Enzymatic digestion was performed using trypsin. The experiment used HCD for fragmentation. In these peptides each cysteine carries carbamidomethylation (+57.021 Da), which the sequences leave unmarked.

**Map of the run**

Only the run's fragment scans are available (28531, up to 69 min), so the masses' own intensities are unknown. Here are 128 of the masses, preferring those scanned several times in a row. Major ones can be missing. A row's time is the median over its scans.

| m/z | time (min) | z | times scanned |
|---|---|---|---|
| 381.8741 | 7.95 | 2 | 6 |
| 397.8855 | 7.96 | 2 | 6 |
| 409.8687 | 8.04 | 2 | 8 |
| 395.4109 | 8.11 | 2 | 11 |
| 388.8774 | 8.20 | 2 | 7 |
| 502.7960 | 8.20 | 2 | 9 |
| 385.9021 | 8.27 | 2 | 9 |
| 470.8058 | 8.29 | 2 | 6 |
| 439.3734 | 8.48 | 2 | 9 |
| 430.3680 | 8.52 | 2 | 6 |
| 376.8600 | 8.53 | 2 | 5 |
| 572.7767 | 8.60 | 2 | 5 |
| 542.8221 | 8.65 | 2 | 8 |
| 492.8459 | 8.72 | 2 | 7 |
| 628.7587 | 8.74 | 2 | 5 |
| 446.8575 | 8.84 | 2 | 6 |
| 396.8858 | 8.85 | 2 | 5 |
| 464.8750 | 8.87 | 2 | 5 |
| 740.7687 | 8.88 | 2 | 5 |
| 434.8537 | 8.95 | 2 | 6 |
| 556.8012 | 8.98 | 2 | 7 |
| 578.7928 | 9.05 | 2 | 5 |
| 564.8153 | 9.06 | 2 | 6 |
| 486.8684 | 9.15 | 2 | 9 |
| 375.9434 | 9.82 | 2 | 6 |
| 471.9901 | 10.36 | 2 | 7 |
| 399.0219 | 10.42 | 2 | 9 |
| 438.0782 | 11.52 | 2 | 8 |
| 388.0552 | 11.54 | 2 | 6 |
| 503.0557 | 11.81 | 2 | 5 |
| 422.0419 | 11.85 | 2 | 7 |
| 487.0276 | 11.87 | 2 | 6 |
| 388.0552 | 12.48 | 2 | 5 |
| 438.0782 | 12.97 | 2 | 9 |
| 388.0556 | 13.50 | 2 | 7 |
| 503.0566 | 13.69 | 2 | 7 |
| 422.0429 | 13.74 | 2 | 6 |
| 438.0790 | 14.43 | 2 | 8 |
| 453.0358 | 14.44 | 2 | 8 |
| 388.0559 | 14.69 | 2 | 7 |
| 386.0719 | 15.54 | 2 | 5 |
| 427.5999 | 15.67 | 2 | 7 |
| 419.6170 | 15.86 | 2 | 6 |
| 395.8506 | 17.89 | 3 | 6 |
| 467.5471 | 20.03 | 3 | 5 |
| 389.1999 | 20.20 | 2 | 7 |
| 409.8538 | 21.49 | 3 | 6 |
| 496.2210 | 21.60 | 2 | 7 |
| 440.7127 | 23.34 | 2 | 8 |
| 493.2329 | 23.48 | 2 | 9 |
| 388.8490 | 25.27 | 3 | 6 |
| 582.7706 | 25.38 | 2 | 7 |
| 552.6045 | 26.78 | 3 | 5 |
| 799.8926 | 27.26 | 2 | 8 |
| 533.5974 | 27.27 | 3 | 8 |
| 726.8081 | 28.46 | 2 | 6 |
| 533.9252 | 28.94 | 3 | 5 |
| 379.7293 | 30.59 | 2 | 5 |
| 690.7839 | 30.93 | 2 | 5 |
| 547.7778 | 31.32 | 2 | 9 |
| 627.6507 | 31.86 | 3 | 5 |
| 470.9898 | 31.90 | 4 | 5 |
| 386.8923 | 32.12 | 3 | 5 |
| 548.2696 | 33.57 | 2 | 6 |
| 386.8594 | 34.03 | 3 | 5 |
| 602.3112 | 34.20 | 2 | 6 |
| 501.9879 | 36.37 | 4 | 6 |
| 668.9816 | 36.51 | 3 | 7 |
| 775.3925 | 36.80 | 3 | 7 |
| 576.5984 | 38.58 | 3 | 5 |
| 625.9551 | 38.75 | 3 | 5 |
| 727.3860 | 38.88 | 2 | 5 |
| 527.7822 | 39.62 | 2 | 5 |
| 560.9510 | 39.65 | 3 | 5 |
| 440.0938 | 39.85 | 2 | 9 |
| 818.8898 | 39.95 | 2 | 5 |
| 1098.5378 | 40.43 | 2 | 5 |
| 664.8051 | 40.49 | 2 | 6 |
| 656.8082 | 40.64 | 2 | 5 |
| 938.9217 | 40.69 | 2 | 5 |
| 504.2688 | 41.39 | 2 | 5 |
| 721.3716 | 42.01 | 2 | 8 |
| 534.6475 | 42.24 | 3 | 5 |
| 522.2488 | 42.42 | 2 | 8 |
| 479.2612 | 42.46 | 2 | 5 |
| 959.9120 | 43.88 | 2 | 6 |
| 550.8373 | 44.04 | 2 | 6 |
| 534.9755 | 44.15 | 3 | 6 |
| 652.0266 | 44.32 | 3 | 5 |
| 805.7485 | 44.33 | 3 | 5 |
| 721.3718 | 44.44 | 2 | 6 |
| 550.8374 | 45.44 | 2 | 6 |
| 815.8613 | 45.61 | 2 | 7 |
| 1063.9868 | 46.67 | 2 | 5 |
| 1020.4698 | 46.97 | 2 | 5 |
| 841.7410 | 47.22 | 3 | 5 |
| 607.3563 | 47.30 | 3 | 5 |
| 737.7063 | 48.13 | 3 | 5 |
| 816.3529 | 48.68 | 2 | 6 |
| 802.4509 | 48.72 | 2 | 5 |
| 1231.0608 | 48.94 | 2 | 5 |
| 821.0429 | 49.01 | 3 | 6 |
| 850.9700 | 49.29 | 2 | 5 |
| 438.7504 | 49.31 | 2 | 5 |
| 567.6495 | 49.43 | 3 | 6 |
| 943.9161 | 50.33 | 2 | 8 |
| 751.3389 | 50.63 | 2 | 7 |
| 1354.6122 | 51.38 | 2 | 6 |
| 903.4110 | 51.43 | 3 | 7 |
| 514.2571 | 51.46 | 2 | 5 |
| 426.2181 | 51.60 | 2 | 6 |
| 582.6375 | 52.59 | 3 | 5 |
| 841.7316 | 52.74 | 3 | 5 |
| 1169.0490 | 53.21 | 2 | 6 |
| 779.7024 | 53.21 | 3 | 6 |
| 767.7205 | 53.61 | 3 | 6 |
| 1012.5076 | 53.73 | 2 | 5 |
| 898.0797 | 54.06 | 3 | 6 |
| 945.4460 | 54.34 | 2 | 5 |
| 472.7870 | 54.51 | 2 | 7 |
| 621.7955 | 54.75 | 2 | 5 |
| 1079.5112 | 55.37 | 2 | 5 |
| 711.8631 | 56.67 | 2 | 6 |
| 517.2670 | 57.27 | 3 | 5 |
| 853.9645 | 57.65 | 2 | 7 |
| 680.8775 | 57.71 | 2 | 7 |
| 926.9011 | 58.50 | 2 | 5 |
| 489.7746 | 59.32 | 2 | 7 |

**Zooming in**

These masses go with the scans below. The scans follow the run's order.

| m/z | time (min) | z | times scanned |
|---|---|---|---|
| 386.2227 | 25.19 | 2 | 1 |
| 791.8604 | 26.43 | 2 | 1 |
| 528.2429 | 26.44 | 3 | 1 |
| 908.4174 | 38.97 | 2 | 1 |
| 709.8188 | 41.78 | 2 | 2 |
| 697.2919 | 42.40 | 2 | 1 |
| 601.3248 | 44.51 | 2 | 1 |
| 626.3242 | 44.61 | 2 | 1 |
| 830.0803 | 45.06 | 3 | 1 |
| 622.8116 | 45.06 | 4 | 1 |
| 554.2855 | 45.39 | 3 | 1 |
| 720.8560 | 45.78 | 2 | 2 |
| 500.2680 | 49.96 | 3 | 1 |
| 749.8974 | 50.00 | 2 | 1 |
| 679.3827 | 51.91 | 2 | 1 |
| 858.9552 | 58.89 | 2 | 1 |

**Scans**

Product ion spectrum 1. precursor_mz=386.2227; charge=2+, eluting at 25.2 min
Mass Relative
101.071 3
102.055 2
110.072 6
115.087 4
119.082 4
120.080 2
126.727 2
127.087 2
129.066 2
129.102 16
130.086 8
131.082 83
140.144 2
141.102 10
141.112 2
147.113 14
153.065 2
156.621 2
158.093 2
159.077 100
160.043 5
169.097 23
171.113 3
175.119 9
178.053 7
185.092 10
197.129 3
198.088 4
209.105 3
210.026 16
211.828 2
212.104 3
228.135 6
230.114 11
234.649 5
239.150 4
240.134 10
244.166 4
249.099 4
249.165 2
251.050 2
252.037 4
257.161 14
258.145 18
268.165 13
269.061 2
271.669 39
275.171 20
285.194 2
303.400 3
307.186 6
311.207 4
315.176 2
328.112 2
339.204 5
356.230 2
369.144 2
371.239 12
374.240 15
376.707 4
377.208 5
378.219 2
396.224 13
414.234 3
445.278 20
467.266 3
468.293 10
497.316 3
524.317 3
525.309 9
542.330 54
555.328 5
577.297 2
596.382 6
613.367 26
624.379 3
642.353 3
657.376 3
Suggested sequence: SAAPAVQK (0.99)
Fragment assignments:
| m/z | ion |
|---|---|
| 101.07 | Q immonium |
| 129.10 | y1-H2O |
| 130.09 | y1-NH3 |
| 131.08 | a2 |
| 141.10 | internal AP-CO |
| 147.11 | y1 |
| 159.08 | b2 |
| 169.10 | internal AP |
| 171.11 | internal AV |
| 212.10 | b3-H2O |
| 228.14 | internal VQ |
| 230.11 | b3 |
| 240.13 | internal AAP |
| 257.16 | y2-H2O |
| 258.15 | y2-NH3 |
| 268.17 | internal PAV |
| 271.67 | y5^2+ |
| 275.17 | y2 |
| 307.19 | y6^2+ |
| 339.20 | internal APAV |
| 356.23 | y3-H2O |
| 374.24 | y3 |
| 396.22 | internal PAVQ |
| 445.28 | y4 |
| 542.33 | y5 |
| 613.37 | y6 |

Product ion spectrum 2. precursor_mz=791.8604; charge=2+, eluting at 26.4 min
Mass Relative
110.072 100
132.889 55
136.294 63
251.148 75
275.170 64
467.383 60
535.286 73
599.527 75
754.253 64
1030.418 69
Suggested sequence: HLEEHGDETPYQK (0.90)
Fragment assignments:
| m/z | ion |
|---|---|
| 110.07 | H immonium |
| 251.15 | b2 |
| 275.17 | y2 |
| 535.29 | y4 |
| 1030.42 | b9-H2O |

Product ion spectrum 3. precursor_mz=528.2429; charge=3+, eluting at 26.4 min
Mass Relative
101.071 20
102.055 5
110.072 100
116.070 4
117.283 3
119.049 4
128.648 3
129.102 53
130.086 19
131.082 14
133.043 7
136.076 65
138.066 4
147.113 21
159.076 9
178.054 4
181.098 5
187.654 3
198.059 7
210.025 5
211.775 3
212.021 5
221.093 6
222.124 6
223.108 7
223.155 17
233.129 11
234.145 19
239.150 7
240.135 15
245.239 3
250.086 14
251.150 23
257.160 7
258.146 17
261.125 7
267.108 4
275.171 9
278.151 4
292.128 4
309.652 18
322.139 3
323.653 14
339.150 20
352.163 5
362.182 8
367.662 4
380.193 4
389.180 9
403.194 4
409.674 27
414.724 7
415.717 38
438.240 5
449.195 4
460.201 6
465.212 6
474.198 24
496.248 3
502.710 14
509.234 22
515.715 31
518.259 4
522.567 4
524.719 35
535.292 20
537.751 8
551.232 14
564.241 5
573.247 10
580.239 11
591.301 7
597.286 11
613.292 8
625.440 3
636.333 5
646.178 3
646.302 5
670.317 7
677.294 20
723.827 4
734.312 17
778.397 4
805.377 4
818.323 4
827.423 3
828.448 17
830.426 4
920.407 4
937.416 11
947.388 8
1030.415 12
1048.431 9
The same neutral mass as scan 2, in a different charge state and at about the same time. The peaks in common include that scan's b2, y2 and y4.
Suggested sequence: HLEEHGDETPYQK (0.99)
Fragment assignments:
| m/z | ion |
|---|---|
| 101.07 | Q immonium |
| 102.06 | E immonium |
| 110.07 | H immonium |
| 129.10 | y1-H2O |
| 130.09 | y1-NH3 |
| 136.08 | Y immonium |
| 147.11 | y1 |
| 223.16 | a2 |
| 233.13 | internal PY-CO |
| 251.15 | b2 |
| 257.16 | y2-H2O |
| 258.15 | y2-NH3 |
| 261.13 | internal PY |
| 267.11 | internal EH |
| 275.17 | y2 |
| 292.13 | internal YQ |
| 323.65 | b5^2+ |
| 352.16 | b6^2+ |
| 362.18 | b3-H2O |
| 380.19 | b3 |
| 389.18 | internal PYQ |
| 409.67 | b7^2+ |
| 438.24 | y3 |
| 474.20 | b8^2+ |
| 509.23 | b4 |
| 515.72 | b9-H2O^2+ |
| 518.26 | y4-NH3 |
| 522.57 | prec-NH3^3+ |
| 524.72 | b9^2+ |
| 535.29 | y4 |
| 537.75 | y9^2+ |
| 564.24 | b10-H2O^2+ |
| 573.25 | b10^2+ |
| 636.33 | y5 |
| 646.30 | b5 |
| 920.41 | y8-NH3 |
| 937.42 | y8 |
| 947.39 | b8 |
| 1030.42 | b9-H2O |
| 1048.43 | b9 |

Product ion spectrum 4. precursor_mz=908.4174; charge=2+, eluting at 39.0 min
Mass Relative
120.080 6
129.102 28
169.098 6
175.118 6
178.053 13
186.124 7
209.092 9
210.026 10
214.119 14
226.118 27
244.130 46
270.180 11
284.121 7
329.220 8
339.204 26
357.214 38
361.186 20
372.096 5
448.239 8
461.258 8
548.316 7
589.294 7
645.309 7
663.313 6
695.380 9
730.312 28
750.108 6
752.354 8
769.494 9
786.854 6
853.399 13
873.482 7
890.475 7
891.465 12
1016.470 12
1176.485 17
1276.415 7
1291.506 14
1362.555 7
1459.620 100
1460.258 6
Suggested sequence: DKIPADCYTYVEGER (0.99)
Fragment assignments:
| m/z | ion |
|---|---|
| 169.10 | internal PA |
| 175.12 | y1 |
| 226.12 | b2-H2O |
| 244.13 | b2 |
| 329.22 | a3 |
| 339.20 | b3-H2O |
| 357.21 | b3 |
| 361.19 | y3 |
| 589.29 | y5 |
| 730.31 | y12^2+ |
| 752.35 | y6 |
| 786.85 | y13^2+ |
| 853.40 | y7 |
| 1016.47 | y8 |
| 1176.49 | y9 |
| 1291.51 | y10 |
| 1362.56 | y11 |
| 1459.62 | y12 |

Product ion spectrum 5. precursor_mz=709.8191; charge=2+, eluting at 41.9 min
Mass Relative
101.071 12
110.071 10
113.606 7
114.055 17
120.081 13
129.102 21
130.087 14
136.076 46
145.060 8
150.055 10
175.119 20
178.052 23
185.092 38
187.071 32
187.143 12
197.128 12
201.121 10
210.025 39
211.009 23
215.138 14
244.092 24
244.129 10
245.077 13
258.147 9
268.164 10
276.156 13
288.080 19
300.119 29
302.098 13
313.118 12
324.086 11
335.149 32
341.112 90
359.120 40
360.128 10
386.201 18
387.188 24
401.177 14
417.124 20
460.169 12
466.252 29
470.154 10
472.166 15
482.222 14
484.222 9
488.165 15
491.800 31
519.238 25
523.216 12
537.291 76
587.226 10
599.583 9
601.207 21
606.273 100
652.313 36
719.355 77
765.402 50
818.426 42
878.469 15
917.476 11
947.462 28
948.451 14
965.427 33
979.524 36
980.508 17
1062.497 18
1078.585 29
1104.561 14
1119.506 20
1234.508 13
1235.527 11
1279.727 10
Suggested sequence: [+42.0106]-AADGDEVISDQEK (0.99)
Fragment assignments:
| m/z | ion |
|---|---|
| 101.07 | Q immonium |
| 114.06 | b1 |
| 129.10 | y1-H2O |
| 130.09 | y1-NH3 |
| 185.09 | b2 |
| 244.09 | internal ADG |
| 258.15 | y2-H2O |
| 276.16 | y2 |
| 288.08 | internal DGD |
| 300.12 | b3 |
| 302.10 | internal GDE |
| 359.12 | internal ADGD |
| 386.20 | y3-H2O |
| 387.19 | y3-NH3 |
| 417.12 | internal DGDE |
| 460.17 | internal SDQE |
| 472.17 | b5 |
| 519.24 | y4 |
| 601.21 | b6 |
| 606.27 | y5 |
| 719.36 | y6 |
| 818.43 | y7 |
| 947.46 | y8 |
| 1062.50 | y9 |
| 1119.51 | y10 |

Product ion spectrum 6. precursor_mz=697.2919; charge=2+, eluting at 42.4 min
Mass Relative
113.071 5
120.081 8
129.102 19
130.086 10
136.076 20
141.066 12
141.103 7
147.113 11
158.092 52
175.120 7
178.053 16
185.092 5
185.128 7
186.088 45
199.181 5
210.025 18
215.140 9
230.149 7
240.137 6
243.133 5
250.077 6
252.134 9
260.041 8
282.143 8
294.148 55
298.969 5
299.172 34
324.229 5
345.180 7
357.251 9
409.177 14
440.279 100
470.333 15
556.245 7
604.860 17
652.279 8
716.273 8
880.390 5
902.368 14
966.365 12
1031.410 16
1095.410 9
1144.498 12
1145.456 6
Suggested sequence: NALESYCFN[+0.9840]M[+15.9949]K (0.99)
Fragment assignments:
| m/z | ion |
|---|---|
| 120.08 | F immonium |
| 129.10 | y1-H2O |
| 130.09 | y1-NH3 |
| 136.08 | Y immonium |
| 147.11 | y1 |
| 158.09 | a2 |
| 185.13 | internal AL |
| 186.09 | b2 |
| 215.14 | internal LE-CO |
| 230.15 | y2-CH4SO |
| 243.13 | internal LE |
| 282.14 | b3-NH3 |
| 294.15 | y2 |
| 299.17 | b3 |
| 409.18 | y3 |
| 556.25 | y4 |
| 652.28 | y5-CH4SO |
| 716.27 | y5 |
| 902.37 | y7-CH4SO |
| 966.37 | y7 |
| 1031.41 | y8-CH4SO |
| 1095.41 | y8 |
| 1144.50 | y9-CH4SO |

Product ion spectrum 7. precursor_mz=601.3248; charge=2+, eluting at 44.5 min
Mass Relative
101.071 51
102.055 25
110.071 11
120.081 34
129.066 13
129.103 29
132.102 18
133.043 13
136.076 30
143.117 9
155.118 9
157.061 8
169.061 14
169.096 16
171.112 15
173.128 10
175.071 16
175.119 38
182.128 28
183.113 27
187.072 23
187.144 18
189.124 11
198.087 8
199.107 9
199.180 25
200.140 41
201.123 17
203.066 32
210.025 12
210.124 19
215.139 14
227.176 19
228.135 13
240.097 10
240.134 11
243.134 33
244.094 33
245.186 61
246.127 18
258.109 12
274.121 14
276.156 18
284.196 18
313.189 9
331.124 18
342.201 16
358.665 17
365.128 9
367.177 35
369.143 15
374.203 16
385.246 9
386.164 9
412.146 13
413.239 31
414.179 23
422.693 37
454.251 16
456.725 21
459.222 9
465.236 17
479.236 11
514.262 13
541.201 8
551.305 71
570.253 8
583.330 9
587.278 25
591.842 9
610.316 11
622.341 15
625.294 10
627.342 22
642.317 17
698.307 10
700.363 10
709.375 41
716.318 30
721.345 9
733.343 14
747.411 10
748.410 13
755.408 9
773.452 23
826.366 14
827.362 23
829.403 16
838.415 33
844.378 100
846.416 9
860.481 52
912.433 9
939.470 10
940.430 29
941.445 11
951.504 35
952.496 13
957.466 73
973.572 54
Suggested sequence: SDQKQEQLLL (0.99)
Fragment assignments:
| m/z | ion |
|---|---|
| 101.07 | Q immonium |
| 102.06 | E immonium |
| 132.10 | y1 |
| 175.07 | a2 |
| 203.07 | b2 |
| 227.18 | y2-H2O |
| 245.19 | y2 |
| 331.12 | b3 |
| 358.67 | b6^2+ |
| 386.16 | internal QEQ |
| 414.18 | b7-NH3^2+ |
| 422.69 | b7^2+ |
| 459.22 | b4 |
| 479.24 | b8^2+ |
| 514.26 | internal QKQE |
| 570.25 | b5-NH3 |
| 587.28 | b5 |
| 698.31 | b6-H2O |
| 716.32 | b6 |
| 826.37 | b7-H2O |
| 827.36 | b7-NH3 |
| 844.38 | b7 |
| 940.43 | b8-NH3 |
| 957.47 | b8 |

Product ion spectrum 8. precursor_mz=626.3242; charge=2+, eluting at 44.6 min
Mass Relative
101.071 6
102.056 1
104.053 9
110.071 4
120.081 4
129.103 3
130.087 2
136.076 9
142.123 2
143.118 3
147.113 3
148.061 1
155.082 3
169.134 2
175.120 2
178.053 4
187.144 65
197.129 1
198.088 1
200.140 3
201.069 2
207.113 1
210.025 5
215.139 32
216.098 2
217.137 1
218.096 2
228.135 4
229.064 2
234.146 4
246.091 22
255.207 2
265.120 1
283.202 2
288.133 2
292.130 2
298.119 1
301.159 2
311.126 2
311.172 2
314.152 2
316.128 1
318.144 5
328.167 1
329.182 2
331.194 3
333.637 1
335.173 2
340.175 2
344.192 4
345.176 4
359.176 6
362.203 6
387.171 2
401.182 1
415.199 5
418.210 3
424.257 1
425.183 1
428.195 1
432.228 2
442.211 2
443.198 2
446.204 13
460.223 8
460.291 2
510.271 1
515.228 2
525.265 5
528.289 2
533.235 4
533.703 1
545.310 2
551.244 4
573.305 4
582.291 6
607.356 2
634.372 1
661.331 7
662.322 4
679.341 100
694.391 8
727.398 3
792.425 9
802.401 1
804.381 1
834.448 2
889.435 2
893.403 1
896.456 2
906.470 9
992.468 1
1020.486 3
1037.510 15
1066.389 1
Suggested sequence: TLMNIPGYQSK (0.99)
Fragment assignments:
| m/z | ion |
|---|---|
| 101.07 | Q immonium |
| 104.05 | M immonium |
| 129.10 | y1-H2O |
| 130.09 | y1-NH3 |
| 136.08 | Y immonium |
| 147.11 | y1 |
| 155.08 | internal PG |
| 187.14 | a2 |
| 197.13 | b2-H2O |
| 198.09 | internal QS-H2O |
| 200.14 | internal NI-CO |
| 215.14 | b2 |
| 216.10 | internal QS |
| 218.10 | internal MN-CO |
| 228.14 | internal NI |
| 234.15 | y2 |
| 246.09 | internal MN |
| 292.13 | internal YQ |
| 318.14 | internal PGY |
| 328.17 | b3-H2O |
| 340.18 | y6^2+ |
| 344.19 | y3-H2O |
| 345.18 | y3-NH3 |
| 359.18 | internal LMN |
| 362.20 | y3 |
| 432.23 | a4 |
| 442.21 | b4-H2O |
| 443.20 | b4-NH3 |
| 446.20 | internal PGYQ |
| 460.22 | b4 |
| 525.27 | y4 |
| 533.24 | internal PGYQS |
| 545.31 | a5 |
| 573.31 | b5 |
| 582.29 | y5 |
| 661.33 | y6-H2O |
| 662.32 | y6-NH3 |
| 679.34 | y6 |
| 792.43 | y7 |
| 889.44 | y8-NH3 |
| 906.47 | y8 |
| 1020.49 | y9-NH3 |
| 1037.51 | y9 |

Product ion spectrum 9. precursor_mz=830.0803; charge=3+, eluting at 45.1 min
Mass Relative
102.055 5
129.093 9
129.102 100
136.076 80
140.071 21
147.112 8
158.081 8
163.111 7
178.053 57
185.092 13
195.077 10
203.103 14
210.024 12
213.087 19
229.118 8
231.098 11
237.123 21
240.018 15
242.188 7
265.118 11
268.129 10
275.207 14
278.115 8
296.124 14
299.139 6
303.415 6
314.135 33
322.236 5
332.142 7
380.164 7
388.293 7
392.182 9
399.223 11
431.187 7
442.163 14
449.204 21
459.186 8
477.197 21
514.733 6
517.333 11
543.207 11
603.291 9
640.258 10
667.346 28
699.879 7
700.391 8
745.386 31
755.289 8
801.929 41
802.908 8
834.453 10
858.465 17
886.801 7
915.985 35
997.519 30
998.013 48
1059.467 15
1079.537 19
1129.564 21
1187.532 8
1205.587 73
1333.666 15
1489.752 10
Suggested sequence: ETTYYDILGVKPNCTTDELKK (0.99)
Fragment assignments:
| m/z | ion |
|---|---|
| 102.06 | a1 |
| 129.10 | y1-H2O |
| 136.08 | Y immonium |
| 147.11 | y1 |
| 203.10 | a2 |
| 213.09 | b2-H2O |
| 229.12 | internal DI |
| 231.10 | b2 |
| 237.12 | internal TY-CO |
| 242.19 | internal LK |
| 265.12 | internal TY |
| 275.21 | y2 |
| 314.14 | b3-H2O |
| 332.14 | b3 |
| 388.29 | y3 |
| 392.18 | internal YDI |
| 399.22 | internal DILG |
| 442.16 | internal YYD |
| 477.20 | b4-H2O |
| 517.33 | y4 |
| 543.21 | internal TYYD |
| 603.29 | y10^2+ |
| 640.26 | b5-H2O |
| 667.35 | y11^2+ |
| 745.39 | y13^2+ |
| 755.29 | b6-H2O |
| 801.93 | y14^2+ |
| 834.45 | y7 |
| 858.47 | y15^2+ |
| 915.99 | y16^2+ |
| 997.52 | y17^2+ |
| 998.01 | y17^2+ iso1 |
| 1129.56 | y19^2+ |
| 1205.59 | y10 |
| 1333.67 | y11 |
| 1489.75 | y13 |

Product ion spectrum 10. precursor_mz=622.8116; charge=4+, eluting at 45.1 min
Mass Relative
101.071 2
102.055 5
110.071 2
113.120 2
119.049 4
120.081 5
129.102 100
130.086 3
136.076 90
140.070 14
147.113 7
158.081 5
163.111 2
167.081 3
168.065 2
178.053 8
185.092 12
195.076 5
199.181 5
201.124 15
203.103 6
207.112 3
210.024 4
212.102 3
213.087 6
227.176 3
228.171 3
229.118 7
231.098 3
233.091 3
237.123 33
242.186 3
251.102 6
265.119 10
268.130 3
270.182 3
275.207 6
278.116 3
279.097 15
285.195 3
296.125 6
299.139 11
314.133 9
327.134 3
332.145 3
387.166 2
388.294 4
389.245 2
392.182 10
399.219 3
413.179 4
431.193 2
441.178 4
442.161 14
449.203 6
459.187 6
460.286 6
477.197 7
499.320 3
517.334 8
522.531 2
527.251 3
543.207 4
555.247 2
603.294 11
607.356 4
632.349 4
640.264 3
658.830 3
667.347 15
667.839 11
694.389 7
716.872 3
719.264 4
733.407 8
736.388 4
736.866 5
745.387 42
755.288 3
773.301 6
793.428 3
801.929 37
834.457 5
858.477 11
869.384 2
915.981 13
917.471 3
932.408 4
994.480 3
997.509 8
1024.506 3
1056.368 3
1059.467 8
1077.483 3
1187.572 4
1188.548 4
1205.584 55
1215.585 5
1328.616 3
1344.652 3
The same neutral mass as scan 9, at another charge and at about the same time. The peaks in common include scan 9's y10, y10^2+, y11^2+, y13^2+, y14^2+, y15^2+, y16^2+ and y17^2+.
Suggested sequence: ETTYYDILGVKPNCTTDELKK (0.99)
Fragment assignments:
| m/z | ion |
|---|---|
| 102.06 | a1 |
| 129.10 | y1-H2O |
| 130.09 | y1-NH3 |
| 136.08 | Y immonium |
| 147.11 | y1 |
| 199.18 | internal IL-CO |
| 201.12 | internal DI-CO |
| 203.10 | a2 |
| 212.10 | internal PN |
| 213.09 | b2-H2O |
| 227.18 | internal IL |
| 228.17 | internal VK |
| 229.12 | internal DI |
| 231.10 | b2 |
| 237.12 | internal TY-CO |
| 242.19 | internal LK |
| 251.10 | internal YD-CO |
| 265.12 | internal TY |
| 270.18 | internal LGV |
| 275.21 | y2 |
| 279.10 | internal YD |
| 299.14 | internal YY-CO |
| 314.13 | b3-H2O |
| 327.13 | internal YY |
| 332.15 | b3 |
| 388.29 | y3 |
| 392.18 | internal YDI |
| 442.16 | internal YYD |
| 477.20 | b4-H2O |
| 499.32 | y4-H2O |
| 517.33 | y4 |
| 543.21 | internal TYYD |
| 555.25 | internal YYDI |
| 603.29 | y10^2+ |
| 640.26 | b5-H2O |
| 658.83 | y11-NH3^2+ |
| 667.35 | y11^2+ |
| 716.87 | y12^2+ |
| 733.41 | y6 |
| 736.39 | y13-H2O^2+ |
| 736.87 | y13-NH3^2+ |
| 745.39 | y13^2+ |
| 755.29 | b6-H2O |
| 773.30 | b6 |
| 793.43 | y14-NH3^2+ |
| 801.93 | y14^2+ |
| 834.46 | y7 |
| 858.48 | y15^2+ |
| 915.98 | y16^2+ |
| 994.48 | y8 |
| 997.51 | y17^2+ |
| 1187.57 | y10-H2O |
| 1188.55 | y10-NH3 |
| 1205.58 | y10 |

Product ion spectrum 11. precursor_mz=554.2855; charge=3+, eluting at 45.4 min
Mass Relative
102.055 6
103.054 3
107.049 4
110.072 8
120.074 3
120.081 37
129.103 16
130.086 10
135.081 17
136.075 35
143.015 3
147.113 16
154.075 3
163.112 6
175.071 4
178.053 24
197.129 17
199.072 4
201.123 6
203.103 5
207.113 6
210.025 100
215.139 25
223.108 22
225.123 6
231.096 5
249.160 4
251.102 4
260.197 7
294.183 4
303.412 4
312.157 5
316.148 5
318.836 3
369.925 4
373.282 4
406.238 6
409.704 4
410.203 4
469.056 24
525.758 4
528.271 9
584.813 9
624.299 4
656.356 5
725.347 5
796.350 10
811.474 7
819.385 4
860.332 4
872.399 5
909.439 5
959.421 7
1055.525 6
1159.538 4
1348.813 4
Suggested sequence: ELSYIDEHDSVILK (0.90)
Fragment assignments:
| m/z | ion |
|---|---|
| 102.06 | a1 |
| 110.07 | H immonium |
| 129.10 | y1-H2O |
| 130.09 | y1-NH3 |
| 136.08 | Y immonium |
| 147.11 | y1 |
| 215.14 | a2 |
| 225.12 | b2-H2O |
| 260.20 | y2 |
| 312.16 | b3-H2O |
| 373.28 | y3 |
| 406.24 | y7^2+ |
| 528.27 | y9^2+ |
| 584.81 | y10^2+ |
| 811.47 | y7 |
| 1055.53 | y9 |

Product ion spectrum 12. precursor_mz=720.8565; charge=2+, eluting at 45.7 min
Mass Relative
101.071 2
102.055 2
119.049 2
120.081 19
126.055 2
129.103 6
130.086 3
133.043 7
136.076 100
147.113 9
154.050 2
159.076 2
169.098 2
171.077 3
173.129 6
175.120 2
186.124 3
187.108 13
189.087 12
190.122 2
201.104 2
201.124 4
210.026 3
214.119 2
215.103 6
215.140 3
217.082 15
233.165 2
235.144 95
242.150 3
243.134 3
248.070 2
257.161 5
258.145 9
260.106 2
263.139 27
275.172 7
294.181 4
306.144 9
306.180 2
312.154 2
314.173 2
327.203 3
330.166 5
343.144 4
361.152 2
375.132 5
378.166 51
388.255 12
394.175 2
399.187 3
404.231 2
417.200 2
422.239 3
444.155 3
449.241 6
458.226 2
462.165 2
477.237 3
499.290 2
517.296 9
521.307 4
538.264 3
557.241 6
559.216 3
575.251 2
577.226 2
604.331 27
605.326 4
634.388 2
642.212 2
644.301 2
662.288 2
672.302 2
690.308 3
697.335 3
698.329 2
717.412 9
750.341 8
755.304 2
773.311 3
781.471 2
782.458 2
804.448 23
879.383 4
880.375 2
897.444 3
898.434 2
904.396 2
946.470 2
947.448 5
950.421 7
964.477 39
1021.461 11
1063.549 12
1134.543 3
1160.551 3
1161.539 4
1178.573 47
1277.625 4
Suggested sequence: YVDVCSISELQK (0.99)
Fragment assignments:
| m/z | ion |
|---|---|
| 101.07 | Q immonium |
| 102.06 | E immonium |
| 129.10 | y1-H2O |
| 130.09 | y1-NH3 |
| 133.04 | C(cam) immonium |
| 136.08 | Y immonium |
| 147.11 | y1 |
| 173.13 | internal SI-CO |
| 187.11 | internal VD-CO |
| 189.09 | internal SE-CO |
| 201.12 | internal SI |
| 215.10 | internal VD |
| 215.14 | internal EL-CO |
| 217.08 | internal SE |
| 235.14 | a2 |
| 242.15 | internal LQ |
| 243.13 | internal EL |
| 248.07 | internal CS |
| 257.16 | y2-H2O |
| 258.15 | y2-NH3 |
| 260.11 | internal VC |
| 263.14 | b2 |
| 275.17 | y2 |
| 312.15 | internal ISE-H2O |
| 314.17 | internal VDV |
| 330.17 | internal ISE |
| 343.14 | internal CSI-H2O |
| 361.15 | internal CSI |
| 375.13 | internal DVC |
| 378.17 | b3 |
| 388.26 | y3 |
| 417.20 | internal SISE |
| 449.24 | a4 |
| 458.23 | internal SELQ |
| 462.17 | internal DVCS |
| 477.24 | b4 |
| 499.29 | y4-H2O |
| 517.30 | y4 |
| 604.33 | y5 |
| 717.41 | y6 |
| 804.45 | y7 |
| 946.47 | y8-H2O |
| 947.45 | y8-NH3 |
| 964.48 | y8 |
| 1063.55 | y9 |
| 1160.55 | y10-H2O |
| 1161.54 | y10-NH3 |
| 1178.57 | y10 |

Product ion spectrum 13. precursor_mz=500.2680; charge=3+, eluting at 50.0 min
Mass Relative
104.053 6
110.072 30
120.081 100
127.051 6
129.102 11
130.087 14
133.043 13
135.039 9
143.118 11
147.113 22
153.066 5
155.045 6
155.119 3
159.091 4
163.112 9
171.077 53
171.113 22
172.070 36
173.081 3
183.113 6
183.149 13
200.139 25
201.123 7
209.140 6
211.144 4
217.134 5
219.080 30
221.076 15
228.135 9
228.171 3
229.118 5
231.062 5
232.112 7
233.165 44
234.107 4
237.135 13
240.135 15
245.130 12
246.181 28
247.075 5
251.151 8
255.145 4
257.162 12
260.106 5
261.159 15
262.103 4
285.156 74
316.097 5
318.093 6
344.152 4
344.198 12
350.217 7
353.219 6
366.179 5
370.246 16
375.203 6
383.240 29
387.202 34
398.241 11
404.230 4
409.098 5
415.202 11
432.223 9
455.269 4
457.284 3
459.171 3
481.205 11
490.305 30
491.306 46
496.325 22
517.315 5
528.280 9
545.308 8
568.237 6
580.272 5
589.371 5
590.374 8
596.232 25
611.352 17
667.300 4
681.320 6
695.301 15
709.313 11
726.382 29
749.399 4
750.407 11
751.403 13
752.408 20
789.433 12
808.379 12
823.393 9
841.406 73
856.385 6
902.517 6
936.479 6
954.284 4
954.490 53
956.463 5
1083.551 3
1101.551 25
Suggested sequence: LGNLFLDDDLHVK (0.99)
Fragment assignments:
| m/z | ion |
|---|---|
| 110.07 | H immonium |
| 120.08 | F immonium |
| 129.10 | y1-H2O |
| 130.09 | y1-NH3 |
| 143.12 | a2 |
| 147.11 | y1 |
| 171.11 | b2 |
| 172.07 | internal GN |
| 200.14 | internal NL-CO |
| 201.12 | internal LD-CO |
| 209.14 | internal HV-CO |
| 228.14 | internal NL |
| 228.17 | y2-H2O |
| 229.12 | internal LD |
| 231.06 | internal DD |
| 233.17 | internal LF-CO |
| 237.14 | internal HV |
| 246.18 | y2 |
| 251.15 | internal LH |
| 257.16 | a3 |
| 261.16 | internal LF |
| 285.16 | b3 |
| 350.22 | internal LHV |
| 366.18 | internal DLH |
| 370.25 | a4 |
| 375.20 | internal NLF |
| 383.24 | y3 |
| 398.24 | b4 |
| 432.22 | internal GNLF |
| 459.17 | internal LDDD |
| 481.21 | internal DDLH |
| 496.33 | y4 |
| 517.32 | a5 |
| 528.28 | b5-NH3 |
| 545.31 | b5 |
| 611.35 | y5 |
| 726.38 | y6 |
| 823.39 | y7-H2O |
| 841.41 | y7 |
| 936.48 | y8-H2O |
| 954.49 | y8 |
| 1083.55 | y9-H2O |
| 1101.55 | y9 |

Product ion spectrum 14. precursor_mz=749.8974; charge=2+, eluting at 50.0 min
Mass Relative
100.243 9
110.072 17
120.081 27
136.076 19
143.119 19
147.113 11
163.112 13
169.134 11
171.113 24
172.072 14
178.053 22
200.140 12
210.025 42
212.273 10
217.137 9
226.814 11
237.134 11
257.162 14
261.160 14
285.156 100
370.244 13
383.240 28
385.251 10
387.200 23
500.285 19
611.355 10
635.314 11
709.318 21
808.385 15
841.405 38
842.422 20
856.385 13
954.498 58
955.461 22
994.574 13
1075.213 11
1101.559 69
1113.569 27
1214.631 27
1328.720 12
Same neutral mass as scan 13, at another charge and at about the same time. Recurring here: that scan's b2, b3, y1, y3, y5, y7, y8 and y9.
Suggested sequence: LGNLFLDDDLHVK (0.99)
Fragment assignments:
| m/z | ion |
|---|---|
| 110.07 | H immonium |
| 120.08 | F immonium |
| 143.12 | a2 |
| 147.11 | y1 |
| 171.11 | b2 |
| 172.07 | internal GN |
| 237.13 | internal HV |
| 257.16 | a3 |
| 261.16 | internal LF |
| 285.16 | b3 |
| 383.24 | y3 |
| 611.36 | y5 |
| 841.41 | y7 |
| 954.50 | y8 |
| 1101.56 | y9 |
| 1214.63 | y10 |

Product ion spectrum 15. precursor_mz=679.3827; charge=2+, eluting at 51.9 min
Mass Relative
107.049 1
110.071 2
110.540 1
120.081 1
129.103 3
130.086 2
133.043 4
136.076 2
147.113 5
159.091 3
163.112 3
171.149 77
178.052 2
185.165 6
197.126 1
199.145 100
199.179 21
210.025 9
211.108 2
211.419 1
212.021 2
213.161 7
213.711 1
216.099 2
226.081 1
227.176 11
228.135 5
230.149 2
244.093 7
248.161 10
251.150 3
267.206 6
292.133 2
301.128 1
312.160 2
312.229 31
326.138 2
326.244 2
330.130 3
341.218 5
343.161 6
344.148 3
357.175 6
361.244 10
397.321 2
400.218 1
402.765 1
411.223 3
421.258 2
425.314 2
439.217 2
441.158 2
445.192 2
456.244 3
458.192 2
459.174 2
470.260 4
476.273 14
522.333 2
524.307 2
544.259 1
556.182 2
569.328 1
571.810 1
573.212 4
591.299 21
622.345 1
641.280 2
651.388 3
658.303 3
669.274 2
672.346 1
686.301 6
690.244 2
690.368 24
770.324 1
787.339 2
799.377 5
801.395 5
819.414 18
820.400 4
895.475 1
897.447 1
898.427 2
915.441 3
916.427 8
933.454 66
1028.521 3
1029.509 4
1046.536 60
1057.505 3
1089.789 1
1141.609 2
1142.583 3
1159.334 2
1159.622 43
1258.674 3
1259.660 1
Suggested sequence: VVILNEVDDLTK (0.99)
Fragment assignments:
| m/z | ion |
|---|---|
| 129.10 | y1-H2O |
| 130.09 | y1-NH3 |
| 147.11 | y1 |
| 171.15 | a2 |
| 185.17 | internal VI-CO |
| 199.15 | b2 |
| 199.18 | internal IL-CO |
| 213.16 | internal VI |
| 216.10 | internal NE-CO |
| 226.08 | internal NE-H2O |
| 227.18 | internal IL |
| 228.14 | internal LN |
| 230.15 | y2-H2O |
| 244.09 | internal NE |
| 248.16 | y2 |
| 312.23 | b3 |
| 326.14 | internal EVD-H2O |
| 326.24 | internal VIL |
| 330.13 | internal VDD |
| 341.22 | internal ILN |
| 343.16 | internal NEV |
| 344.15 | internal EVD |
| 357.18 | internal LNE |
| 361.24 | y3 |
| 425.31 | b4 |
| 445.19 | internal DDLT |
| 456.24 | internal LNEV |
| 458.19 | internal NEVD |
| 459.17 | internal EVDD |
| 470.26 | internal ILNE |
| 476.27 | y4 |
| 522.33 | b5-NH3 |
| 591.30 | y5 |
| 690.37 | y6 |
| 801.40 | y7-H2O |
| 819.41 | y7 |
| 915.44 | y8-H2O |
| 916.43 | y8-NH3 |
| 933.45 | y8 |
| 1028.52 | y9-H2O |
| 1029.51 | y9-NH3 |
| 1046.54 | y9 |
| 1141.61 | y10-H2O |
| 1159.62 | y10 |

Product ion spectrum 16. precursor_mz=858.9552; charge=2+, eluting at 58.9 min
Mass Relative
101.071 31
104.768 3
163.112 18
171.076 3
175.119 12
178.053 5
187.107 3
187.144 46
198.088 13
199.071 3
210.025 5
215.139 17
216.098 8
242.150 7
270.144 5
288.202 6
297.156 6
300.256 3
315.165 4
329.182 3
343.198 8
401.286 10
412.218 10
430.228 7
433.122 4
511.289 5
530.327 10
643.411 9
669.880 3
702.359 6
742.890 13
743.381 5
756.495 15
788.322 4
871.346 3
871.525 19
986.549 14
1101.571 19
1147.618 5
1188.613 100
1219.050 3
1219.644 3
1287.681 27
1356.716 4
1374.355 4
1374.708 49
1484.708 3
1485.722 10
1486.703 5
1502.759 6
Suggested sequence: TLQSVSDDDLLELIR (0.99)
Fragment assignments:
| m/z | ion |
|---|---|
| 101.07 | Q immonium |
| 175.12 | y1 |
| 187.11 | internal SV |
| 187.14 | a2 |
| 198.09 | internal QS-H2O |
| 215.14 | b2 |
| 216.10 | internal QS |
| 242.15 | internal LQ |
| 288.20 | y2 |
| 297.16 | internal QSV-H2O |
| 315.17 | internal QSV |
| 329.18 | internal LQS |
| 343.20 | b3 |
| 401.29 | y3 |
| 412.22 | b4-H2O |
| 430.23 | b4 |
| 433.12 | internal SDDD |
| 511.29 | b5-H2O |
| 530.33 | y4 |
| 643.41 | y5 |
| 742.89 | y13-H2O^2+ |
| 743.38 | y13-NH3^2+ |
| 756.50 | y6 |
| 871.53 | y7 |
| 986.55 | y8 |
| 1101.57 | y9 |
| 1188.61 | y10 |
| 1287.68 | y11 |
| 1356.72 | y12-H2O |
| 1374.71 | y12 |
| 1485.72 | y13-NH3 |
| 1502.76 | y13 |

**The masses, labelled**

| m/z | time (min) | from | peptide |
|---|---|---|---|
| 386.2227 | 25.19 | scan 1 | SAAPAVQK |
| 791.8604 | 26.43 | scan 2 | HLEEHGDETPYQK |
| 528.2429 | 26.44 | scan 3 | HLEEHGDETPYQK |
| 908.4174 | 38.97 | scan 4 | DKIPADCYTYVEGER |
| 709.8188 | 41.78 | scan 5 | [+42.0106]-AADGDEVISDQEK |
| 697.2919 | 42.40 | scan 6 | NALESYCFN[+0.9840]M[+15.9949]K |
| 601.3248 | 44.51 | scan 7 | SDQKQEQLLL |
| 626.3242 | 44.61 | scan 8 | TLMNIPGYQSK |
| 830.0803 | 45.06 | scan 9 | ETTYYDILGVKPNCTTDELKK |
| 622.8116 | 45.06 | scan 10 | ETTYYDILGVKPNCTTDELKK |
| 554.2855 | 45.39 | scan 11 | ELSYIDEHDSVILK |
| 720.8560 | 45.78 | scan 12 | YVDVCSISELQK |
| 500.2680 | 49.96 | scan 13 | LGNLFLDDDLHVK |
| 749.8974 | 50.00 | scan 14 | LGNLFLDDDLHVK |
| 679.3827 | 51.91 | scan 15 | VVILNEVDDLTK |
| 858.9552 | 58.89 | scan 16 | TLQSVSDDDLLELIR |